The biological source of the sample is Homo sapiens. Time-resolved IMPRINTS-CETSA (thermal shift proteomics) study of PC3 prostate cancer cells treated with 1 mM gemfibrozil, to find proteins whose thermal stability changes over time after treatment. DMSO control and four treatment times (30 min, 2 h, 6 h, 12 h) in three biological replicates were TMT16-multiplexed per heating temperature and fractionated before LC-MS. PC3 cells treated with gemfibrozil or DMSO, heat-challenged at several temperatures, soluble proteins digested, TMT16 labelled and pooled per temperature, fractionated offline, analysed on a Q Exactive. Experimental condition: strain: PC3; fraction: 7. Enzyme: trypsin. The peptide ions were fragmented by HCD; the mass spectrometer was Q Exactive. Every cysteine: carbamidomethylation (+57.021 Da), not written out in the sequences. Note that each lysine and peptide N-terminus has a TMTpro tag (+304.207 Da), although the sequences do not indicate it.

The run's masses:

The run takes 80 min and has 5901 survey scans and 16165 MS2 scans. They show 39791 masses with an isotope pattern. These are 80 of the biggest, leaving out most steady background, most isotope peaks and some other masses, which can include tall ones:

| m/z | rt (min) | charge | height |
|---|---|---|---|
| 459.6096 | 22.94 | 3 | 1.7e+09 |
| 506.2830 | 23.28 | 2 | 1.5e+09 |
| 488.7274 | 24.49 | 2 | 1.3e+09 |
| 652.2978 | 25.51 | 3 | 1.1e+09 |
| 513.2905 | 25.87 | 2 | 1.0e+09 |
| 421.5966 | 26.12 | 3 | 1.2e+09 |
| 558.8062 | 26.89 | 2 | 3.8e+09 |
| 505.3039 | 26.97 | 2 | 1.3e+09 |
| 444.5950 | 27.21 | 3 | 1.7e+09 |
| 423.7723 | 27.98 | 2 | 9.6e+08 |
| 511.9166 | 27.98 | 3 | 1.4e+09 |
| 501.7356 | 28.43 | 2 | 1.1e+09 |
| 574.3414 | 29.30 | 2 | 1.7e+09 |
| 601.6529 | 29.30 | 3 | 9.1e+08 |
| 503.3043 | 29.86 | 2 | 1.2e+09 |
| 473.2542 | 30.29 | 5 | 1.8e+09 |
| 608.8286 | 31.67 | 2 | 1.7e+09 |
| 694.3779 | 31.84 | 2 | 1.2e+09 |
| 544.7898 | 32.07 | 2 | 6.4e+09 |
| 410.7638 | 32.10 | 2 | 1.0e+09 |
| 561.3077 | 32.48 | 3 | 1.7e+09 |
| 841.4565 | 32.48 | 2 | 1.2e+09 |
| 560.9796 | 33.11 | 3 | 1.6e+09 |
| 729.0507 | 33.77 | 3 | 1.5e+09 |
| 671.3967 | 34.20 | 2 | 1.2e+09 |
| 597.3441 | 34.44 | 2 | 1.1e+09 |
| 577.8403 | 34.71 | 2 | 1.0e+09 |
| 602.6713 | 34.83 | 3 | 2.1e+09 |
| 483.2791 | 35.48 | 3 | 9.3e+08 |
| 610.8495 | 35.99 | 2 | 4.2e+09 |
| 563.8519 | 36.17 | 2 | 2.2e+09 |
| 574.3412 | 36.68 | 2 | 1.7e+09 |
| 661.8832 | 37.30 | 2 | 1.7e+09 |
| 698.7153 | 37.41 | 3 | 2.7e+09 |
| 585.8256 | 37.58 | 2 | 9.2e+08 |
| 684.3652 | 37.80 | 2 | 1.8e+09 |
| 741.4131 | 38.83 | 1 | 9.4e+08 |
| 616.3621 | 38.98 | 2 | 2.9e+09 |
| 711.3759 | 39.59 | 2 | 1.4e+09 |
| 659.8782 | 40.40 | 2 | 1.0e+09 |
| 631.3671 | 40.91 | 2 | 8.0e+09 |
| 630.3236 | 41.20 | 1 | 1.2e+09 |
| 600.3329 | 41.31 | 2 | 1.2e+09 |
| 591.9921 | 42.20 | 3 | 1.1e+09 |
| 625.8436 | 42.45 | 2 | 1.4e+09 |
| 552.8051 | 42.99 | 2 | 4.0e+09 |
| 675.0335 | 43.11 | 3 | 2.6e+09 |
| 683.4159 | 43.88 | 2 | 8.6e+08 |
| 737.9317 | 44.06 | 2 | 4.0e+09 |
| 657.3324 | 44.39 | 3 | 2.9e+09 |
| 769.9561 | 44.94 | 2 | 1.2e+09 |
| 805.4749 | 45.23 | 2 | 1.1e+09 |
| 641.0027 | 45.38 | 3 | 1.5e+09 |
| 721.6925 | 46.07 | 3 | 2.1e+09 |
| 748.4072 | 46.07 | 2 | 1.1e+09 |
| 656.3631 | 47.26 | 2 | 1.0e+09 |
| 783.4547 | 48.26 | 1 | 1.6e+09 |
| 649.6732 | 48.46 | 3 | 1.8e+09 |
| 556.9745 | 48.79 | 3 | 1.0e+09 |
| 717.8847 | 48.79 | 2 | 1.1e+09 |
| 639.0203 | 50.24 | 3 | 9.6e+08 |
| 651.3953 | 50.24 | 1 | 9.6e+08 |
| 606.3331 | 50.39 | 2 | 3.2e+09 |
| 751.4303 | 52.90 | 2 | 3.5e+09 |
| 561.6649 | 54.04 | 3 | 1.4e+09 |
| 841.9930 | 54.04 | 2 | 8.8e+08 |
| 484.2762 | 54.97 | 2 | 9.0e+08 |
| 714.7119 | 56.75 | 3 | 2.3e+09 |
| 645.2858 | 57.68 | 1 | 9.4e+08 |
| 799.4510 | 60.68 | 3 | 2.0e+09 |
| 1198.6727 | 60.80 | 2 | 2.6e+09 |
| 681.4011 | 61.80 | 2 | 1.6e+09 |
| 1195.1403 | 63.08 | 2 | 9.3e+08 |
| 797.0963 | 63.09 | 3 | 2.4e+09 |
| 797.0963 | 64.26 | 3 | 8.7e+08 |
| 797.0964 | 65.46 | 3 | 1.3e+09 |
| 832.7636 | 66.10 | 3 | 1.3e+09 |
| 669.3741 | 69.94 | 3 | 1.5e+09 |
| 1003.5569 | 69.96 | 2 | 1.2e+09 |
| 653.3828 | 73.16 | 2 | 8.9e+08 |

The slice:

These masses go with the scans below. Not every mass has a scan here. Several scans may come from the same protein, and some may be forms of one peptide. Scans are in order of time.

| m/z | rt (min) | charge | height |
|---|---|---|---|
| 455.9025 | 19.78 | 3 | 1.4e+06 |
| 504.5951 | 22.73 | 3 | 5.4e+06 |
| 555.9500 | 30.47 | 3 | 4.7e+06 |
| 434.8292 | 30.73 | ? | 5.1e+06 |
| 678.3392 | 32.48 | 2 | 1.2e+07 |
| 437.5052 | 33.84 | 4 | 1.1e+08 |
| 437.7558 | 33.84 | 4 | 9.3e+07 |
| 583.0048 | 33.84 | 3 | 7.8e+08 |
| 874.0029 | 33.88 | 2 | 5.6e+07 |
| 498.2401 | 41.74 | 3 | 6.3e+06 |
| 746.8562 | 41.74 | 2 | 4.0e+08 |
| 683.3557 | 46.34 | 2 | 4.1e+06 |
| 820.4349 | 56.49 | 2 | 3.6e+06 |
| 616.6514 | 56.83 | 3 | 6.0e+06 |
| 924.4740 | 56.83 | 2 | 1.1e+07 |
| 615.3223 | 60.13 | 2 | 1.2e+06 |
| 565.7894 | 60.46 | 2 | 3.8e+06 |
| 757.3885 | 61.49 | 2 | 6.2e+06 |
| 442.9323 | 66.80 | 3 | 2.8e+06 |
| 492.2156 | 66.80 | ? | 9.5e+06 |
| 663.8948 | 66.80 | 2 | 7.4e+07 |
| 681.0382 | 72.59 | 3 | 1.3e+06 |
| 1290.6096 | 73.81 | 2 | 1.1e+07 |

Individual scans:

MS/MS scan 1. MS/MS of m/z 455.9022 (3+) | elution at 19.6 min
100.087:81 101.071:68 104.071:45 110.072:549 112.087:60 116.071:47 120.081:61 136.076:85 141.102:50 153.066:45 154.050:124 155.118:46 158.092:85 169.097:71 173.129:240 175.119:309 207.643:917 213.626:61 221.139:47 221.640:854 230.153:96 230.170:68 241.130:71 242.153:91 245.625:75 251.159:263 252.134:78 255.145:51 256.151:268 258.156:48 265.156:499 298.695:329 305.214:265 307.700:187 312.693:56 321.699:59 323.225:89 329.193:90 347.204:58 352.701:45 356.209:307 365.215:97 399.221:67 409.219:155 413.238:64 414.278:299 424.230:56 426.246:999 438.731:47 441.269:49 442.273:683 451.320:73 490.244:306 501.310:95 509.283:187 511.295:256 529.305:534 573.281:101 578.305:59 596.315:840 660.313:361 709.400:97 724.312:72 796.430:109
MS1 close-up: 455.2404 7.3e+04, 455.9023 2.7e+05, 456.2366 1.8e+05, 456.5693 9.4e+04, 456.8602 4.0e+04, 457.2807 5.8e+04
Peaks accounted for:
110.072  immonium H
112.087  immonium R-NH3
141.102  internal PA-CO
153.066  y2-NH3++
158.092  y1-NH3
169.097  internal PA
175.119  y1
213.626  y4-CH4SO++
221.640  b1++
245.625  y4++
256.151  b2-H2O++
258.156  y2-CH4SO
265.156  b2++
305.214  intact tag
312.693  b3-H2O++
321.699  b3++
329.193  y3-CH4SO
356.209  b4-H2O++
365.215  b4++
414.278  a1
426.246  y4-CH4SO
438.731  b5++
442.273  b1
490.244  y4
501.310  a2
511.295  b2-H2O
529.305  b2
573.281  y5-CH4SO
660.313  y6-CH4SO
724.312  y6
Top hit: HSISM(ox)PAM(ox)R [98%]

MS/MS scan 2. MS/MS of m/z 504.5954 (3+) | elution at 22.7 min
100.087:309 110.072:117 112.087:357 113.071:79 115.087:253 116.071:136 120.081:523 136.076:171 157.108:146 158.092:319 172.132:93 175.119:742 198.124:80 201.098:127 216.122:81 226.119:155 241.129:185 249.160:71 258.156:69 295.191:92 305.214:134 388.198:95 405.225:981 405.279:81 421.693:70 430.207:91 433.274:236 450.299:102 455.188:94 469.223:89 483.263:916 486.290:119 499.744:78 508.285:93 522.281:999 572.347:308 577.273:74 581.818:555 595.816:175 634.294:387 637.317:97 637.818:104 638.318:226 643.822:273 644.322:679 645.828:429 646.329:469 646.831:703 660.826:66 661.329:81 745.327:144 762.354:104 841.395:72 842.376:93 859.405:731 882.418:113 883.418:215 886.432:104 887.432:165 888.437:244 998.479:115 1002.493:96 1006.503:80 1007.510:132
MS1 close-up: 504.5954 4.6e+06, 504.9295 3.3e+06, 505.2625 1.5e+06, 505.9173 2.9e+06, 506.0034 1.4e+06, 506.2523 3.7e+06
Peaks accounted for:
112.087  immonium R-NH3
120.081  immonium F
157.108  y1-H2O
158.092  y1-NH3
175.119  y1
258.156  y2-CH4SO
295.191  b2++
305.214  intact tag
405.225  y3-CH4SO
405.279  a1
433.274  b1
455.188  internal PQGGD
469.223  y3
483.263  prec-CH4SO+++
522.281  b7++
572.347  b2-NH3
577.273  y5-CH4SO
595.816  b8++
634.294  y6-CH4SO
660.826  b9-NH3++
661.329  b9-NH3++ M+1
762.354  y7-CH4SO
859.405  y8-CH4SO
Top hit: QRPQGGDFM(ox)R [95%]

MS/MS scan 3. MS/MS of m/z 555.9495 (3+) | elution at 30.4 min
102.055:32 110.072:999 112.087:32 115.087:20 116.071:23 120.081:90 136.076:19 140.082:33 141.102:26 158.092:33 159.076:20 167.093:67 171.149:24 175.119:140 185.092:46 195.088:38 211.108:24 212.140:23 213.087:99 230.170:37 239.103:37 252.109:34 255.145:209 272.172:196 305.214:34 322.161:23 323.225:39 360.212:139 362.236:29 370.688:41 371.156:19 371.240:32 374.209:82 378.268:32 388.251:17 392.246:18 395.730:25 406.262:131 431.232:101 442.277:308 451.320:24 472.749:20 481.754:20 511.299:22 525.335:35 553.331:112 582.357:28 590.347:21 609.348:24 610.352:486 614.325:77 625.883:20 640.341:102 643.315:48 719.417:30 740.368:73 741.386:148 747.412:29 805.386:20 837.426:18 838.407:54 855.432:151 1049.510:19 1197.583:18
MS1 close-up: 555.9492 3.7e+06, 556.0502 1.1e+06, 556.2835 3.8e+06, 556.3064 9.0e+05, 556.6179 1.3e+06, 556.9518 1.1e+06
Peaks accounted for:
110.072  immonium H
112.087  immonium R-NH3
120.081  immonium F
158.092  y1-NH3
167.093  internal GH-CO
175.119  y1
195.088  internal GH
252.109  internal HN
255.145  y2-NH3
272.172  y2
305.214  intact tag
371.240  y3
374.209  b4++
378.268  a1
406.262  b1
431.232  b5++
442.277  y4
472.749  b6-H2O++
481.754  b6++
525.335  a2
553.331  b2
582.357  a3
610.352  b3
640.341  y6-CH4SO
719.417  a4
741.386  y7-CH4SO
747.412  b4
805.386  y7
855.432  y8-CH4SO
1049.510  y10-CH4SO
Top hit: TFGHNTM(ox)DAVPR [99%]

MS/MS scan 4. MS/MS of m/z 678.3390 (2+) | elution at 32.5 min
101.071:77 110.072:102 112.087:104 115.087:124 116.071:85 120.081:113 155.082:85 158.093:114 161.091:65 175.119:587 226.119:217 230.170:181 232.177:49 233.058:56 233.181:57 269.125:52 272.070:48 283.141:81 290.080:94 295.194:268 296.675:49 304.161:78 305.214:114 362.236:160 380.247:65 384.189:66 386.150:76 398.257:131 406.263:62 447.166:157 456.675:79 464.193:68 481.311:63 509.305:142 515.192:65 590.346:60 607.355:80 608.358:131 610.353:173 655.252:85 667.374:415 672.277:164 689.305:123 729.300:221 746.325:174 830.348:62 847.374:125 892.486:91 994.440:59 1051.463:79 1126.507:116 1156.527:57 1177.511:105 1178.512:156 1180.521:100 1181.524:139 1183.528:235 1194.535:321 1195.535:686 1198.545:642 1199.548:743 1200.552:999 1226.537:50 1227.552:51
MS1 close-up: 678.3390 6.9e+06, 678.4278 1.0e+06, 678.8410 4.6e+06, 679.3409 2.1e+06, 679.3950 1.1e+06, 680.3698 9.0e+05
Peaks accounted for:
101.071  immonium Q
112.087  immonium R-NH3
120.081  immonium F
158.093  y1-NH3
175.119  y1
283.141  internal GPQ
304.161  y2
305.214  intact tag
362.236  b1
384.189  internal TGPQ
386.150  internal PQC
447.166  y3-NH3
464.193  y3
481.311  a2
509.305  b2
515.192  internal PQCE
610.353  b3
667.374  b4
672.277  y5-NH3
689.305  y5
729.300  y6-NH3
746.325  y6
830.348  y7-NH3
847.374  y7
892.486  b6
994.440  y8
Top hit: GFTGPQCER [99%]

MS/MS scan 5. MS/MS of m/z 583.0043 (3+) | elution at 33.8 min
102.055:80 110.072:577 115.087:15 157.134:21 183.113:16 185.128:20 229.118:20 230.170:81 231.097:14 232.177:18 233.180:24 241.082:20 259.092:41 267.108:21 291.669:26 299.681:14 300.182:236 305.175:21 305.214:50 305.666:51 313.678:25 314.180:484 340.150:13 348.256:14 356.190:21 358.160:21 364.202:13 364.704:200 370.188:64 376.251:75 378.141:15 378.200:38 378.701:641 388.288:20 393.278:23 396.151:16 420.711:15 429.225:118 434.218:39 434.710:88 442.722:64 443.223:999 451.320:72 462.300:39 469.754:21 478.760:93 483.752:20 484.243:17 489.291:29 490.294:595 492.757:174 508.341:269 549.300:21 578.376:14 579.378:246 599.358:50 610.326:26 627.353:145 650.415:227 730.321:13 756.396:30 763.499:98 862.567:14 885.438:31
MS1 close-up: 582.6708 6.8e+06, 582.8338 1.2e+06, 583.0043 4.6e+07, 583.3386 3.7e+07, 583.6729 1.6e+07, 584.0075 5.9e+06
Peaks accounted for:
102.055  immonium E
110.072  immonium H
157.134  internal LA-CO
185.128  internal LA
229.118  internal EV
231.097  internal EE-CO
241.082  internal EE-H2O
259.092  internal EE
267.108  internal HE
305.175  b3-H2O++
305.214  intact tag
305.666  b3-NH3++
314.180  b3++
340.150  internal EEV-H2O
348.256  a1
358.160  internal EEV
370.188  b4-NH3++
376.251  b1
378.141  internal HEE-H2O
378.701  b4++
396.151  internal HEE
434.218  b5-H2O++
434.710  b5-NH3++
443.223  b5++
451.320  y1
462.300  a2
483.752  b6-H2O++
484.243  b6-NH3++
490.294  b2
492.757  b6++
508.341  y2
549.300  b7++
579.378  y3
599.358  a3
610.326  b3-NH3
627.353  b3
650.415  y4
756.396  b4
763.499  y5
862.567  y6
885.438  b5
Top hit: ANHEEVLAAGK [99%]

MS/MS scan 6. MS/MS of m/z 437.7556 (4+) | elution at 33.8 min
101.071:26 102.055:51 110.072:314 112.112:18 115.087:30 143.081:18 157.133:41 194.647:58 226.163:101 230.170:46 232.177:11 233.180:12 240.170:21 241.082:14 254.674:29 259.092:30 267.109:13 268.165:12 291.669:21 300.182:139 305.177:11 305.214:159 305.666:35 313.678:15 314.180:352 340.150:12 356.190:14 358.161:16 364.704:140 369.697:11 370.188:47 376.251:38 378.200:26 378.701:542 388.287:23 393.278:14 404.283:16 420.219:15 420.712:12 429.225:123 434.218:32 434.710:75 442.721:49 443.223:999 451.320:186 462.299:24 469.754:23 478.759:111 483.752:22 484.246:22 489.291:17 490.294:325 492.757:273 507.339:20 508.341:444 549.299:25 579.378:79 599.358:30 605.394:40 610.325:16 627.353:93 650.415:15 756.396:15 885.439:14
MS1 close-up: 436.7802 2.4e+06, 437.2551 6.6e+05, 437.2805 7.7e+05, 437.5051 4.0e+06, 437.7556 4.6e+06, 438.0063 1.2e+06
Peaks accounted for:
102.055  immonium E
110.072  immonium H
115.087  internal AA-CO
143.081  internal AA
226.163  y1++
241.082  internal EE-H2O
254.674  y2++
259.092  internal EE
267.109  internal HE
305.177  b3-H2O++
305.214  intact tag
305.666  b3-NH3++
314.180  b3++
340.150  internal EEV-H2O
358.161  internal EEV
369.697  b4-H2O++
370.188  b4-NH3++
376.251  b1
378.701  b4++
434.218  b5-H2O++
434.710  b5-NH3++
443.223  b5++
451.320  y1
462.299  a2
483.752  b6-H2O++
484.246  b6-NH3++
490.294  b2
492.757  b6++
508.341  y2
549.299  b7++
579.378  y3
599.358  a3
610.325  b3-NH3
627.353  b3
650.415  y4
756.396  b4
885.439  b5
Top hit: ANHEEVLAAGK selected as M+1 [99%]

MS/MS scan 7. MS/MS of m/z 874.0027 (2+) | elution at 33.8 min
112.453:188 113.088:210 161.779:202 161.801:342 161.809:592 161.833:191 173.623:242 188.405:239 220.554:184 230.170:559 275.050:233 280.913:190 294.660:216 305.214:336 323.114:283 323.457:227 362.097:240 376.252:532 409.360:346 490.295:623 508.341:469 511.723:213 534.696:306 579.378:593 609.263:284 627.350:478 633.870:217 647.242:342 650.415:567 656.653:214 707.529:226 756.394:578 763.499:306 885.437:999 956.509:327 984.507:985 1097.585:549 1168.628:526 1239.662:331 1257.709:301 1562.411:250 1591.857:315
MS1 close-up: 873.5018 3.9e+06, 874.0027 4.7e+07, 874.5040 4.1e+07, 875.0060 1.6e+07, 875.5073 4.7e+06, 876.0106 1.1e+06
Same neutral mass as scan 5, at another charge and at about the same time. The peaks in common include scan 5's b2, b3, b4, b5, y2, y3, y4 and y5.
Peaks accounted for:
305.214  intact tag
376.252  b1
490.295  b2
508.341  y2
579.378  y3
627.350  b3
650.415  y4
756.394  b4
763.499  y5
885.437  b5
956.509  a6
984.507  b6
1097.585  b7
1168.628  b8
1239.662  b9
1257.709  y9
Top hit: ANHEEVLAAGK [99%]

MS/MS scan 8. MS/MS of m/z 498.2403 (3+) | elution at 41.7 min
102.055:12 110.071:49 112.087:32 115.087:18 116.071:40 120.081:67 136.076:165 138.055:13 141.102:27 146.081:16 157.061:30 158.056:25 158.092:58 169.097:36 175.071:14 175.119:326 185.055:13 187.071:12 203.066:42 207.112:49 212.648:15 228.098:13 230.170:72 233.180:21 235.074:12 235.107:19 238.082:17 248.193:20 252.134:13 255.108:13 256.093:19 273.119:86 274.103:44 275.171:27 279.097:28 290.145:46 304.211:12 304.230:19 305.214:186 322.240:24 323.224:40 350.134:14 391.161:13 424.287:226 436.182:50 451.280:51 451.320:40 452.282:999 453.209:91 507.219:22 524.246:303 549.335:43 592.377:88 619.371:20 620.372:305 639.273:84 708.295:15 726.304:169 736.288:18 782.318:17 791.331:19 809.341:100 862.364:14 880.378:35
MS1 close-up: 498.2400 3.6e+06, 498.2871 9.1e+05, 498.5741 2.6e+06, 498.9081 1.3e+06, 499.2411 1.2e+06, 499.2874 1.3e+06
Peaks accounted for:
112.087  immonium R-NH3
120.081  immonium F
136.076  immonium Y
141.102  internal PA-CO
158.092  y1-NH3
169.097  internal PA
175.071  internal SD-CO
175.119  y1
185.055  internal SD-H2O
187.071  internal DA
203.066  internal SD
207.112  internal AY-CO
235.074  internal M(ox)S
235.107  internal AY
256.093  internal SDA-H2O
273.119  y2-NH3
274.103  internal SDA
279.097  internal YD
290.145  y2
305.214  intact tag
350.134  internal DAY
424.287  a1
436.182  y3-NH3
452.282  b1
453.209  y3
507.219  y4-NH3
524.246  y4
549.335  b2
592.377  a3
620.372  b3
639.273  y5
708.295  y6-H2O
726.304  y6
809.341  y7-CH4SO
880.378  y8-CH4SO
Top hit: FPAM(ox)SDAYDR [99%]

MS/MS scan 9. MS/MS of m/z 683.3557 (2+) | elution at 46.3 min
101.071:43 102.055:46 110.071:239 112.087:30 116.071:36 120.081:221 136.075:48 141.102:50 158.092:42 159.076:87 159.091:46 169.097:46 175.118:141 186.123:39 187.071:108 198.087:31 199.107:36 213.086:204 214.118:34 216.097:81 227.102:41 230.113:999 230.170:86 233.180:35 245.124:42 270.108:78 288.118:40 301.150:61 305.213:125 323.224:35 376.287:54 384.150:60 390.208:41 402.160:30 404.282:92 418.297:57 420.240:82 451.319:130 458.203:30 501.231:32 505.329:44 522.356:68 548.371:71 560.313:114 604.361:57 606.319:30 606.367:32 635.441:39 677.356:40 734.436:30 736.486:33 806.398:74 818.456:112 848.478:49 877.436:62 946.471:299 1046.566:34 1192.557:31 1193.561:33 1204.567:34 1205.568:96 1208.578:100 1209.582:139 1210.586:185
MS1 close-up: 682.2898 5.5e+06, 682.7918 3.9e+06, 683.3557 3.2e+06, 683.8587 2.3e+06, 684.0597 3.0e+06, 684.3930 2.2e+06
Peaks accounted for:
102.055  immonium E
112.087  immonium R-NH3
158.092  y1-NH3
159.091  immonium W
175.118  y1
245.124  y2-NH3
305.213  intact tag
390.208  y4
420.240  b1
560.313  y6
606.319  b2
677.356  b3
806.398  b4
877.436  b5
946.471  y9
Top hit: DWAEAVGASR [99%]

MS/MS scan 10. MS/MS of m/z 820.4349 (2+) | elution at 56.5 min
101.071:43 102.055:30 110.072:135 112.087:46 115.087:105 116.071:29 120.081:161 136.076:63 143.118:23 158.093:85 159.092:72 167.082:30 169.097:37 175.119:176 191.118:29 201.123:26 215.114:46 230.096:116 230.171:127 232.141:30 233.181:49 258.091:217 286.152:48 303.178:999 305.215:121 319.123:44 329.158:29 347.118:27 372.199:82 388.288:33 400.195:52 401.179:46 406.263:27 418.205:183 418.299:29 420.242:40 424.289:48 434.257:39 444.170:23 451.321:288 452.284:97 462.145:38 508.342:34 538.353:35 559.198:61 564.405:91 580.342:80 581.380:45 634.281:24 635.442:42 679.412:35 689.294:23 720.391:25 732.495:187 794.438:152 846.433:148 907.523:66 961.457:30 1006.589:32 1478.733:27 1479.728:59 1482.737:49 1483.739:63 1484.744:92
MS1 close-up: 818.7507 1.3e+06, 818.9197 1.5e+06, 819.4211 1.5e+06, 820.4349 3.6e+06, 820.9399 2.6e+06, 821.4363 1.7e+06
Peaks accounted for:
101.071  immonium Q
102.055  immonium E
112.087  immonium R-NH3
120.081  immonium F
158.093  y1-NH3
175.119  y1
215.114  y2-NH3
232.141  y2
286.152  y3-NH3
303.178  y3
305.215  intact tag
400.195  y4-H2O
401.179  y4-NH3
418.205  y4
424.289  a1
452.284  b1
580.342  b2
634.281  y6
679.412  b3
794.438  b4
846.433  y8
907.523  b5
961.457  y9
1006.589  b6
Top hit: FQVDLVSEN(deam)AGR [99%]

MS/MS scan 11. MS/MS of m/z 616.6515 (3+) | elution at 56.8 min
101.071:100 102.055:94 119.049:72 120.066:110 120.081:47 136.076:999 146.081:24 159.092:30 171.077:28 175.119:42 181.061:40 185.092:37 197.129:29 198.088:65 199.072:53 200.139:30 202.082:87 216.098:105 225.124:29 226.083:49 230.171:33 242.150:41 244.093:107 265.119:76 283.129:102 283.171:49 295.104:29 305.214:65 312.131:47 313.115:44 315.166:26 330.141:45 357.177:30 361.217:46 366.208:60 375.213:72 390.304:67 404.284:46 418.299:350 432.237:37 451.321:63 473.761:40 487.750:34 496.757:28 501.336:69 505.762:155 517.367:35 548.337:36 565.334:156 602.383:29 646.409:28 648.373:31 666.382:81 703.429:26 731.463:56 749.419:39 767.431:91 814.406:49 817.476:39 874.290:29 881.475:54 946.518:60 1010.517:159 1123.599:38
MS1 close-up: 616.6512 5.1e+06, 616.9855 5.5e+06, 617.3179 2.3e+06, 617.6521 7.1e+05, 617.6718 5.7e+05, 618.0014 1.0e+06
Peaks accounted for:
101.071  immonium Q
102.055  y1-H2O
120.066  y1
136.076  immonium Y
198.088  internal TN-H2O
202.082  internal SN
216.098  internal TN
226.083  internal NE-H2O
242.150  internal IQ
244.093  internal NE
265.119  y2-H2O
283.129  y2
305.214  intact tag
312.131  internal QSN-H2O
315.166  internal SNI
330.141  internal QSN
357.177  internal NEI
390.304  a1
418.299  b1
501.336  b2-CH4SO
565.334  b2
602.383  b3-CH4SO
648.373  b3-H2O
666.382  b3
703.429  b4-CH4SO
749.419  b4-H2O
767.431  b4
817.476  b5-CH4SO
881.475  b5
946.518  b6-CH4SO
1010.517  b6
1123.599  b7
Top hit: LM(ox)TTNEIQSNIYT [99%]

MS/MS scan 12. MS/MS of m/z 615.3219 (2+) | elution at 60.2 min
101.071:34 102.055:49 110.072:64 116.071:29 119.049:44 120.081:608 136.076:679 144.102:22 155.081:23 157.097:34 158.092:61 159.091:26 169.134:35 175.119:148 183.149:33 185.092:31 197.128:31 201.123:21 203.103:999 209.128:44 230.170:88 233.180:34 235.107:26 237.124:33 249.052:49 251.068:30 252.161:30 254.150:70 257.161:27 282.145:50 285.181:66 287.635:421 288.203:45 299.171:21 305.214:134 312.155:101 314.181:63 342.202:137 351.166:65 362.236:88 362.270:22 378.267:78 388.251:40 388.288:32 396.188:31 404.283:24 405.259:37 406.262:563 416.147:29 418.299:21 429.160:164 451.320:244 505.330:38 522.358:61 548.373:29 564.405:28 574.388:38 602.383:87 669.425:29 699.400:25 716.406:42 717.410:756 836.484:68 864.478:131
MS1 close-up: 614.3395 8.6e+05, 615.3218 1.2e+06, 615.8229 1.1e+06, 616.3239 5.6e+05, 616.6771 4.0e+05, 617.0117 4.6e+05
Peaks accounted for:
120.081  immonium F
136.076  immonium Y
169.134  internal PV-CO
185.092  y2-H2O
197.128  internal PV
203.103  y2
305.214  intact tag
312.155  internal PVD
378.267  a1
406.262  b1
574.388  a3
602.383  b3
699.400  b4-H2O
717.410  b4
836.484  a5
864.478  b5
Top hit: TPVDFYPS [95%]

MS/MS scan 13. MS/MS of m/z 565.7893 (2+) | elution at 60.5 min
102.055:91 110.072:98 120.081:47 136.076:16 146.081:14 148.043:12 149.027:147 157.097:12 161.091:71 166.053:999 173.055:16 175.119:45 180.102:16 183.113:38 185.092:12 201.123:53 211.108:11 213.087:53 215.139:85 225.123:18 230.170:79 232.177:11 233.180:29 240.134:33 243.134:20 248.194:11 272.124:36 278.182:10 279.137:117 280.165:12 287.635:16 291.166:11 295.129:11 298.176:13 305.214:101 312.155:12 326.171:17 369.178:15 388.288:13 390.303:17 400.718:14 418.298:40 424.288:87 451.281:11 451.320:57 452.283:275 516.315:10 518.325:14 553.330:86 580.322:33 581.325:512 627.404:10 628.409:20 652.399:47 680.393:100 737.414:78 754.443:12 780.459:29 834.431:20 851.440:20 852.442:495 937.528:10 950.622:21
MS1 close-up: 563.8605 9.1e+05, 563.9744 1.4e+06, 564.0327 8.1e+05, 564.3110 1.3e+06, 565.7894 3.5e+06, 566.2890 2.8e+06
Peaks accounted for:
102.055  immonium E
120.081  immonium F
148.043  y1-H2O
157.097  internal VG
166.053  y1
173.055  internal GD
215.139  y2-CH4SO
272.124  internal VGD
279.137  y2
305.214  intact tag
424.288  a1
452.283  b1
553.330  a2
581.325  b2
652.399  a3
680.393  b3
737.414  b4
834.431  b5-H2O
852.442  b5
Top hit: FEVGDIM(ox) [99%]

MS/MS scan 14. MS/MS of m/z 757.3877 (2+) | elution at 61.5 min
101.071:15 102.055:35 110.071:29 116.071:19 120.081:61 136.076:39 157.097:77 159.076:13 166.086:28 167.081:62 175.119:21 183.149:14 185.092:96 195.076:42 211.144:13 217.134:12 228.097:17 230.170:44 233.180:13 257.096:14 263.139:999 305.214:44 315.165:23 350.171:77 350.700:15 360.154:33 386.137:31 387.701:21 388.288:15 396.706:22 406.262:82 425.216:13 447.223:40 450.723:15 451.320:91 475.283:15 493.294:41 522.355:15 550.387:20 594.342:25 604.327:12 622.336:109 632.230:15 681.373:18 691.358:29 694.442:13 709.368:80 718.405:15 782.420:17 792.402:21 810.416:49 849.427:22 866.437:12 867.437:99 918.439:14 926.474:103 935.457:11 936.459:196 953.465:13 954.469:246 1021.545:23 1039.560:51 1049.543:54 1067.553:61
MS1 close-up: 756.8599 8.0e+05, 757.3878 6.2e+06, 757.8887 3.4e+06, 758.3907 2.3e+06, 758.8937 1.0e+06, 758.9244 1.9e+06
Peaks accounted for:
102.055  immonium E
120.081  immonium F
157.097  internal PS-CO
159.076  internal TG
166.086  y1
167.081  internal PS-H2O
183.149  internal LP-CO
185.092  internal PS
211.144  internal LP
263.139  y2
305.214  intact tag
350.171  y3
406.262  b1
447.223  y4
475.283  b2-H2O
493.294  b2
594.342  a3
604.327  b3-H2O
622.336  b3
681.373  a4
691.358  b4-H2O
709.368  b4
782.420  a5
792.402  b5-H2O
810.416  b5
849.427  b6-H2O
867.437  b6
926.474  a7
936.459  b7-H2O
954.469  b7
1039.560  a8
1049.543  b8-H2O
1067.553  b8
Top hit: TSESTGSLPSPF [99%]

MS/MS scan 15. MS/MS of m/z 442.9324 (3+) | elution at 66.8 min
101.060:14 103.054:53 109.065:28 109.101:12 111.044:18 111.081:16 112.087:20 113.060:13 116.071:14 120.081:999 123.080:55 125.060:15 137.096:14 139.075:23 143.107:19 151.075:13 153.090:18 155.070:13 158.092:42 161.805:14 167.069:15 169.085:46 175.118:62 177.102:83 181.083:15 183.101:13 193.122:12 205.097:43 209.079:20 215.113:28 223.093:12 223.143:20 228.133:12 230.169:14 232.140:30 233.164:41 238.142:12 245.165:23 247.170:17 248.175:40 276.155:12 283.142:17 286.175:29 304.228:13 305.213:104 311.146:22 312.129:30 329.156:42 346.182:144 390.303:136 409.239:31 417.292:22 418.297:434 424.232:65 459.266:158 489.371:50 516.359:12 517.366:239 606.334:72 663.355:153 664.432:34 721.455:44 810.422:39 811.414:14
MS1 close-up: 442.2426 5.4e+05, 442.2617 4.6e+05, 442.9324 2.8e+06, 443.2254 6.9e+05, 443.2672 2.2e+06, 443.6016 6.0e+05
Peaks accounted for:
112.087  immonium R-NH3
120.081  immonium F
158.092  y1-NH3
175.118  y1
177.102  internal FG-CO
205.097  internal FG
215.113  y2-NH3
228.133  internal LN
232.140  y2
305.213  intact tag
329.156  y3-NH3
346.182  y3
390.303  a1
418.297  b1
459.266  y4
489.371  a2
517.366  b2
606.334  y5
663.355  y6
664.432  b3
721.455  b4
810.422  y7
Top hit: LVFGFLNGR [99%]

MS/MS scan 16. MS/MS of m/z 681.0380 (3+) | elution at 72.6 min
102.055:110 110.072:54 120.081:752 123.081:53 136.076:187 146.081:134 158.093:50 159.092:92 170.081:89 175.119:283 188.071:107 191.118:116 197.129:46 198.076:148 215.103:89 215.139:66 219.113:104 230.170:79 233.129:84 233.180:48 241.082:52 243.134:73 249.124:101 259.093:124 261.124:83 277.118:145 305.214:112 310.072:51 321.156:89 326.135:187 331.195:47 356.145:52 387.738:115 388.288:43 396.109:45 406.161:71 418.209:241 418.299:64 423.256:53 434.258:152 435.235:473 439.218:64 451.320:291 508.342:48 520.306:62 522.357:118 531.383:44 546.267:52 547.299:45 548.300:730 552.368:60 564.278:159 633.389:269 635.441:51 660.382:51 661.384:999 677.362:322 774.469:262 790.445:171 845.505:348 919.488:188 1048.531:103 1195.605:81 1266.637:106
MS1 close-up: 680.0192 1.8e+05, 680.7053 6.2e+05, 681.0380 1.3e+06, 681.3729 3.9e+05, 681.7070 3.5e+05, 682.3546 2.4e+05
Peaks accounted for:
102.055  immonium E
120.081  immonium F
136.076  immonium Y
158.093  y1-NH3
175.119  y1
191.118  internal AF-CO
215.139  internal EI-CO
219.113  internal AF
233.129  internal PY-CO
241.082  internal EE-H2O
243.134  internal EI
249.124  internal FE-CO
259.093  internal EE
261.124  internal PY
277.118  internal FE
305.214  intact tag
321.156  y2-NH3
406.161  internal FEE
418.209  y3-NH3
434.258  b1
435.235  y3
520.306  a2
546.267  y4-H2O
548.300  b2
564.278  y4
633.389  a3
661.384  b3
677.362  y5
774.469  b4
790.445  y6
845.505  b5
919.488  y7
1048.531  y8
1195.605  y9
1266.637  y10
Top hit: ENIIAFEEIIEPYR selected as M+1 [99%]

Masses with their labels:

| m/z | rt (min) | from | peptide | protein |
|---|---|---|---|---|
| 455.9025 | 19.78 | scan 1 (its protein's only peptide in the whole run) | HSISM(ox)PAM(ox)R | TPD52L2 (or a close relative) (rests on one peptide) |
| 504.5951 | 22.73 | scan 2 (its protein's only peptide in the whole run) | QRPQGGDFM(ox)R | NPC1 (rests on one peptide) |
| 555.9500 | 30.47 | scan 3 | TFGHNTM(ox)DAVPR | SLC12A2 |
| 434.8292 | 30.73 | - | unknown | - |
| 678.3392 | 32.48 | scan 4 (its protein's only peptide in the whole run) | GFTGPQCER | FBN2 (or a close relative) (rests on one peptide) |
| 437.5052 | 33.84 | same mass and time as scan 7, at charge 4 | ANHEEVLAAGK | PNP |
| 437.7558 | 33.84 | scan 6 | ANHEEVLAAGK selected as M+1 | PNP |
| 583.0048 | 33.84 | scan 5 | ANHEEVLAAGK | PNP |
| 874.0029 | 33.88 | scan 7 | ANHEEVLAAGK | PNP |
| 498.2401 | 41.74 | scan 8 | FPAM(ox)SDAYDR | PNP |
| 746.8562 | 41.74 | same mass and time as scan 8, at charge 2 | FPAM(ox)SDAYDR | PNP |
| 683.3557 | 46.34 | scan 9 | DWAEAVGASR | PRRC2B |
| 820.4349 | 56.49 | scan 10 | FQVDLVSEN(deam)AGR | SLC12A2 |
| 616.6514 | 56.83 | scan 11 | LM(ox)TTNEIQSNIYT | PSMG1 |
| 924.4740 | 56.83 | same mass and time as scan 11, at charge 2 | LM(ox)TTNEIQSNIYT | PSMG1 |
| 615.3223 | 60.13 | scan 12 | TPVDFYPS | PRRC2B |
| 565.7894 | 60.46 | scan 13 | FEVGDIM(ox) | PNP |
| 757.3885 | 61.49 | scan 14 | TSESTGSLPSPF | PSMG1 |
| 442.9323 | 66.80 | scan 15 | LVFGFLNGR | PNP |
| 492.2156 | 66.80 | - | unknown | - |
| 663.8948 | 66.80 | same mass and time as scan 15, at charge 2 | LVFGFLNGR | PNP |
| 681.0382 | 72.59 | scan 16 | ENIIAFEEIIEPYR selected as M+1 | SLC12A2 |
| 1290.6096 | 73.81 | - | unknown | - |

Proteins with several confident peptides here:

- Scans 3, 10 and 16: 3 peptides of Solute carrier family 12 member 2 (SLC12A2, P55011). These scans cover residues 81-92, 212-223 and 1099-1112 of its 1212 residues.
- Scans 5, 6, 7, 8, 13 and 15: 4 peptides of Purine nucleoside phosphorylase (PNP, P00491). These scans cover residues 68-76, 124-130, 159-168 and 255-265 of its 289 residues.
- Scans 9 and 12: 2 peptides of Protein PRRC2B (PRRC2B, Q5JSZ5). These scans cover residues 434-443 and 690-697 of its 2229 residues.
- Scans 11 and 14: 2 peptides of Proteasome assembly chaperone 1 (PSMG1, O95456). These scans cover residues 177-188 and 276-288 of its 288 residues.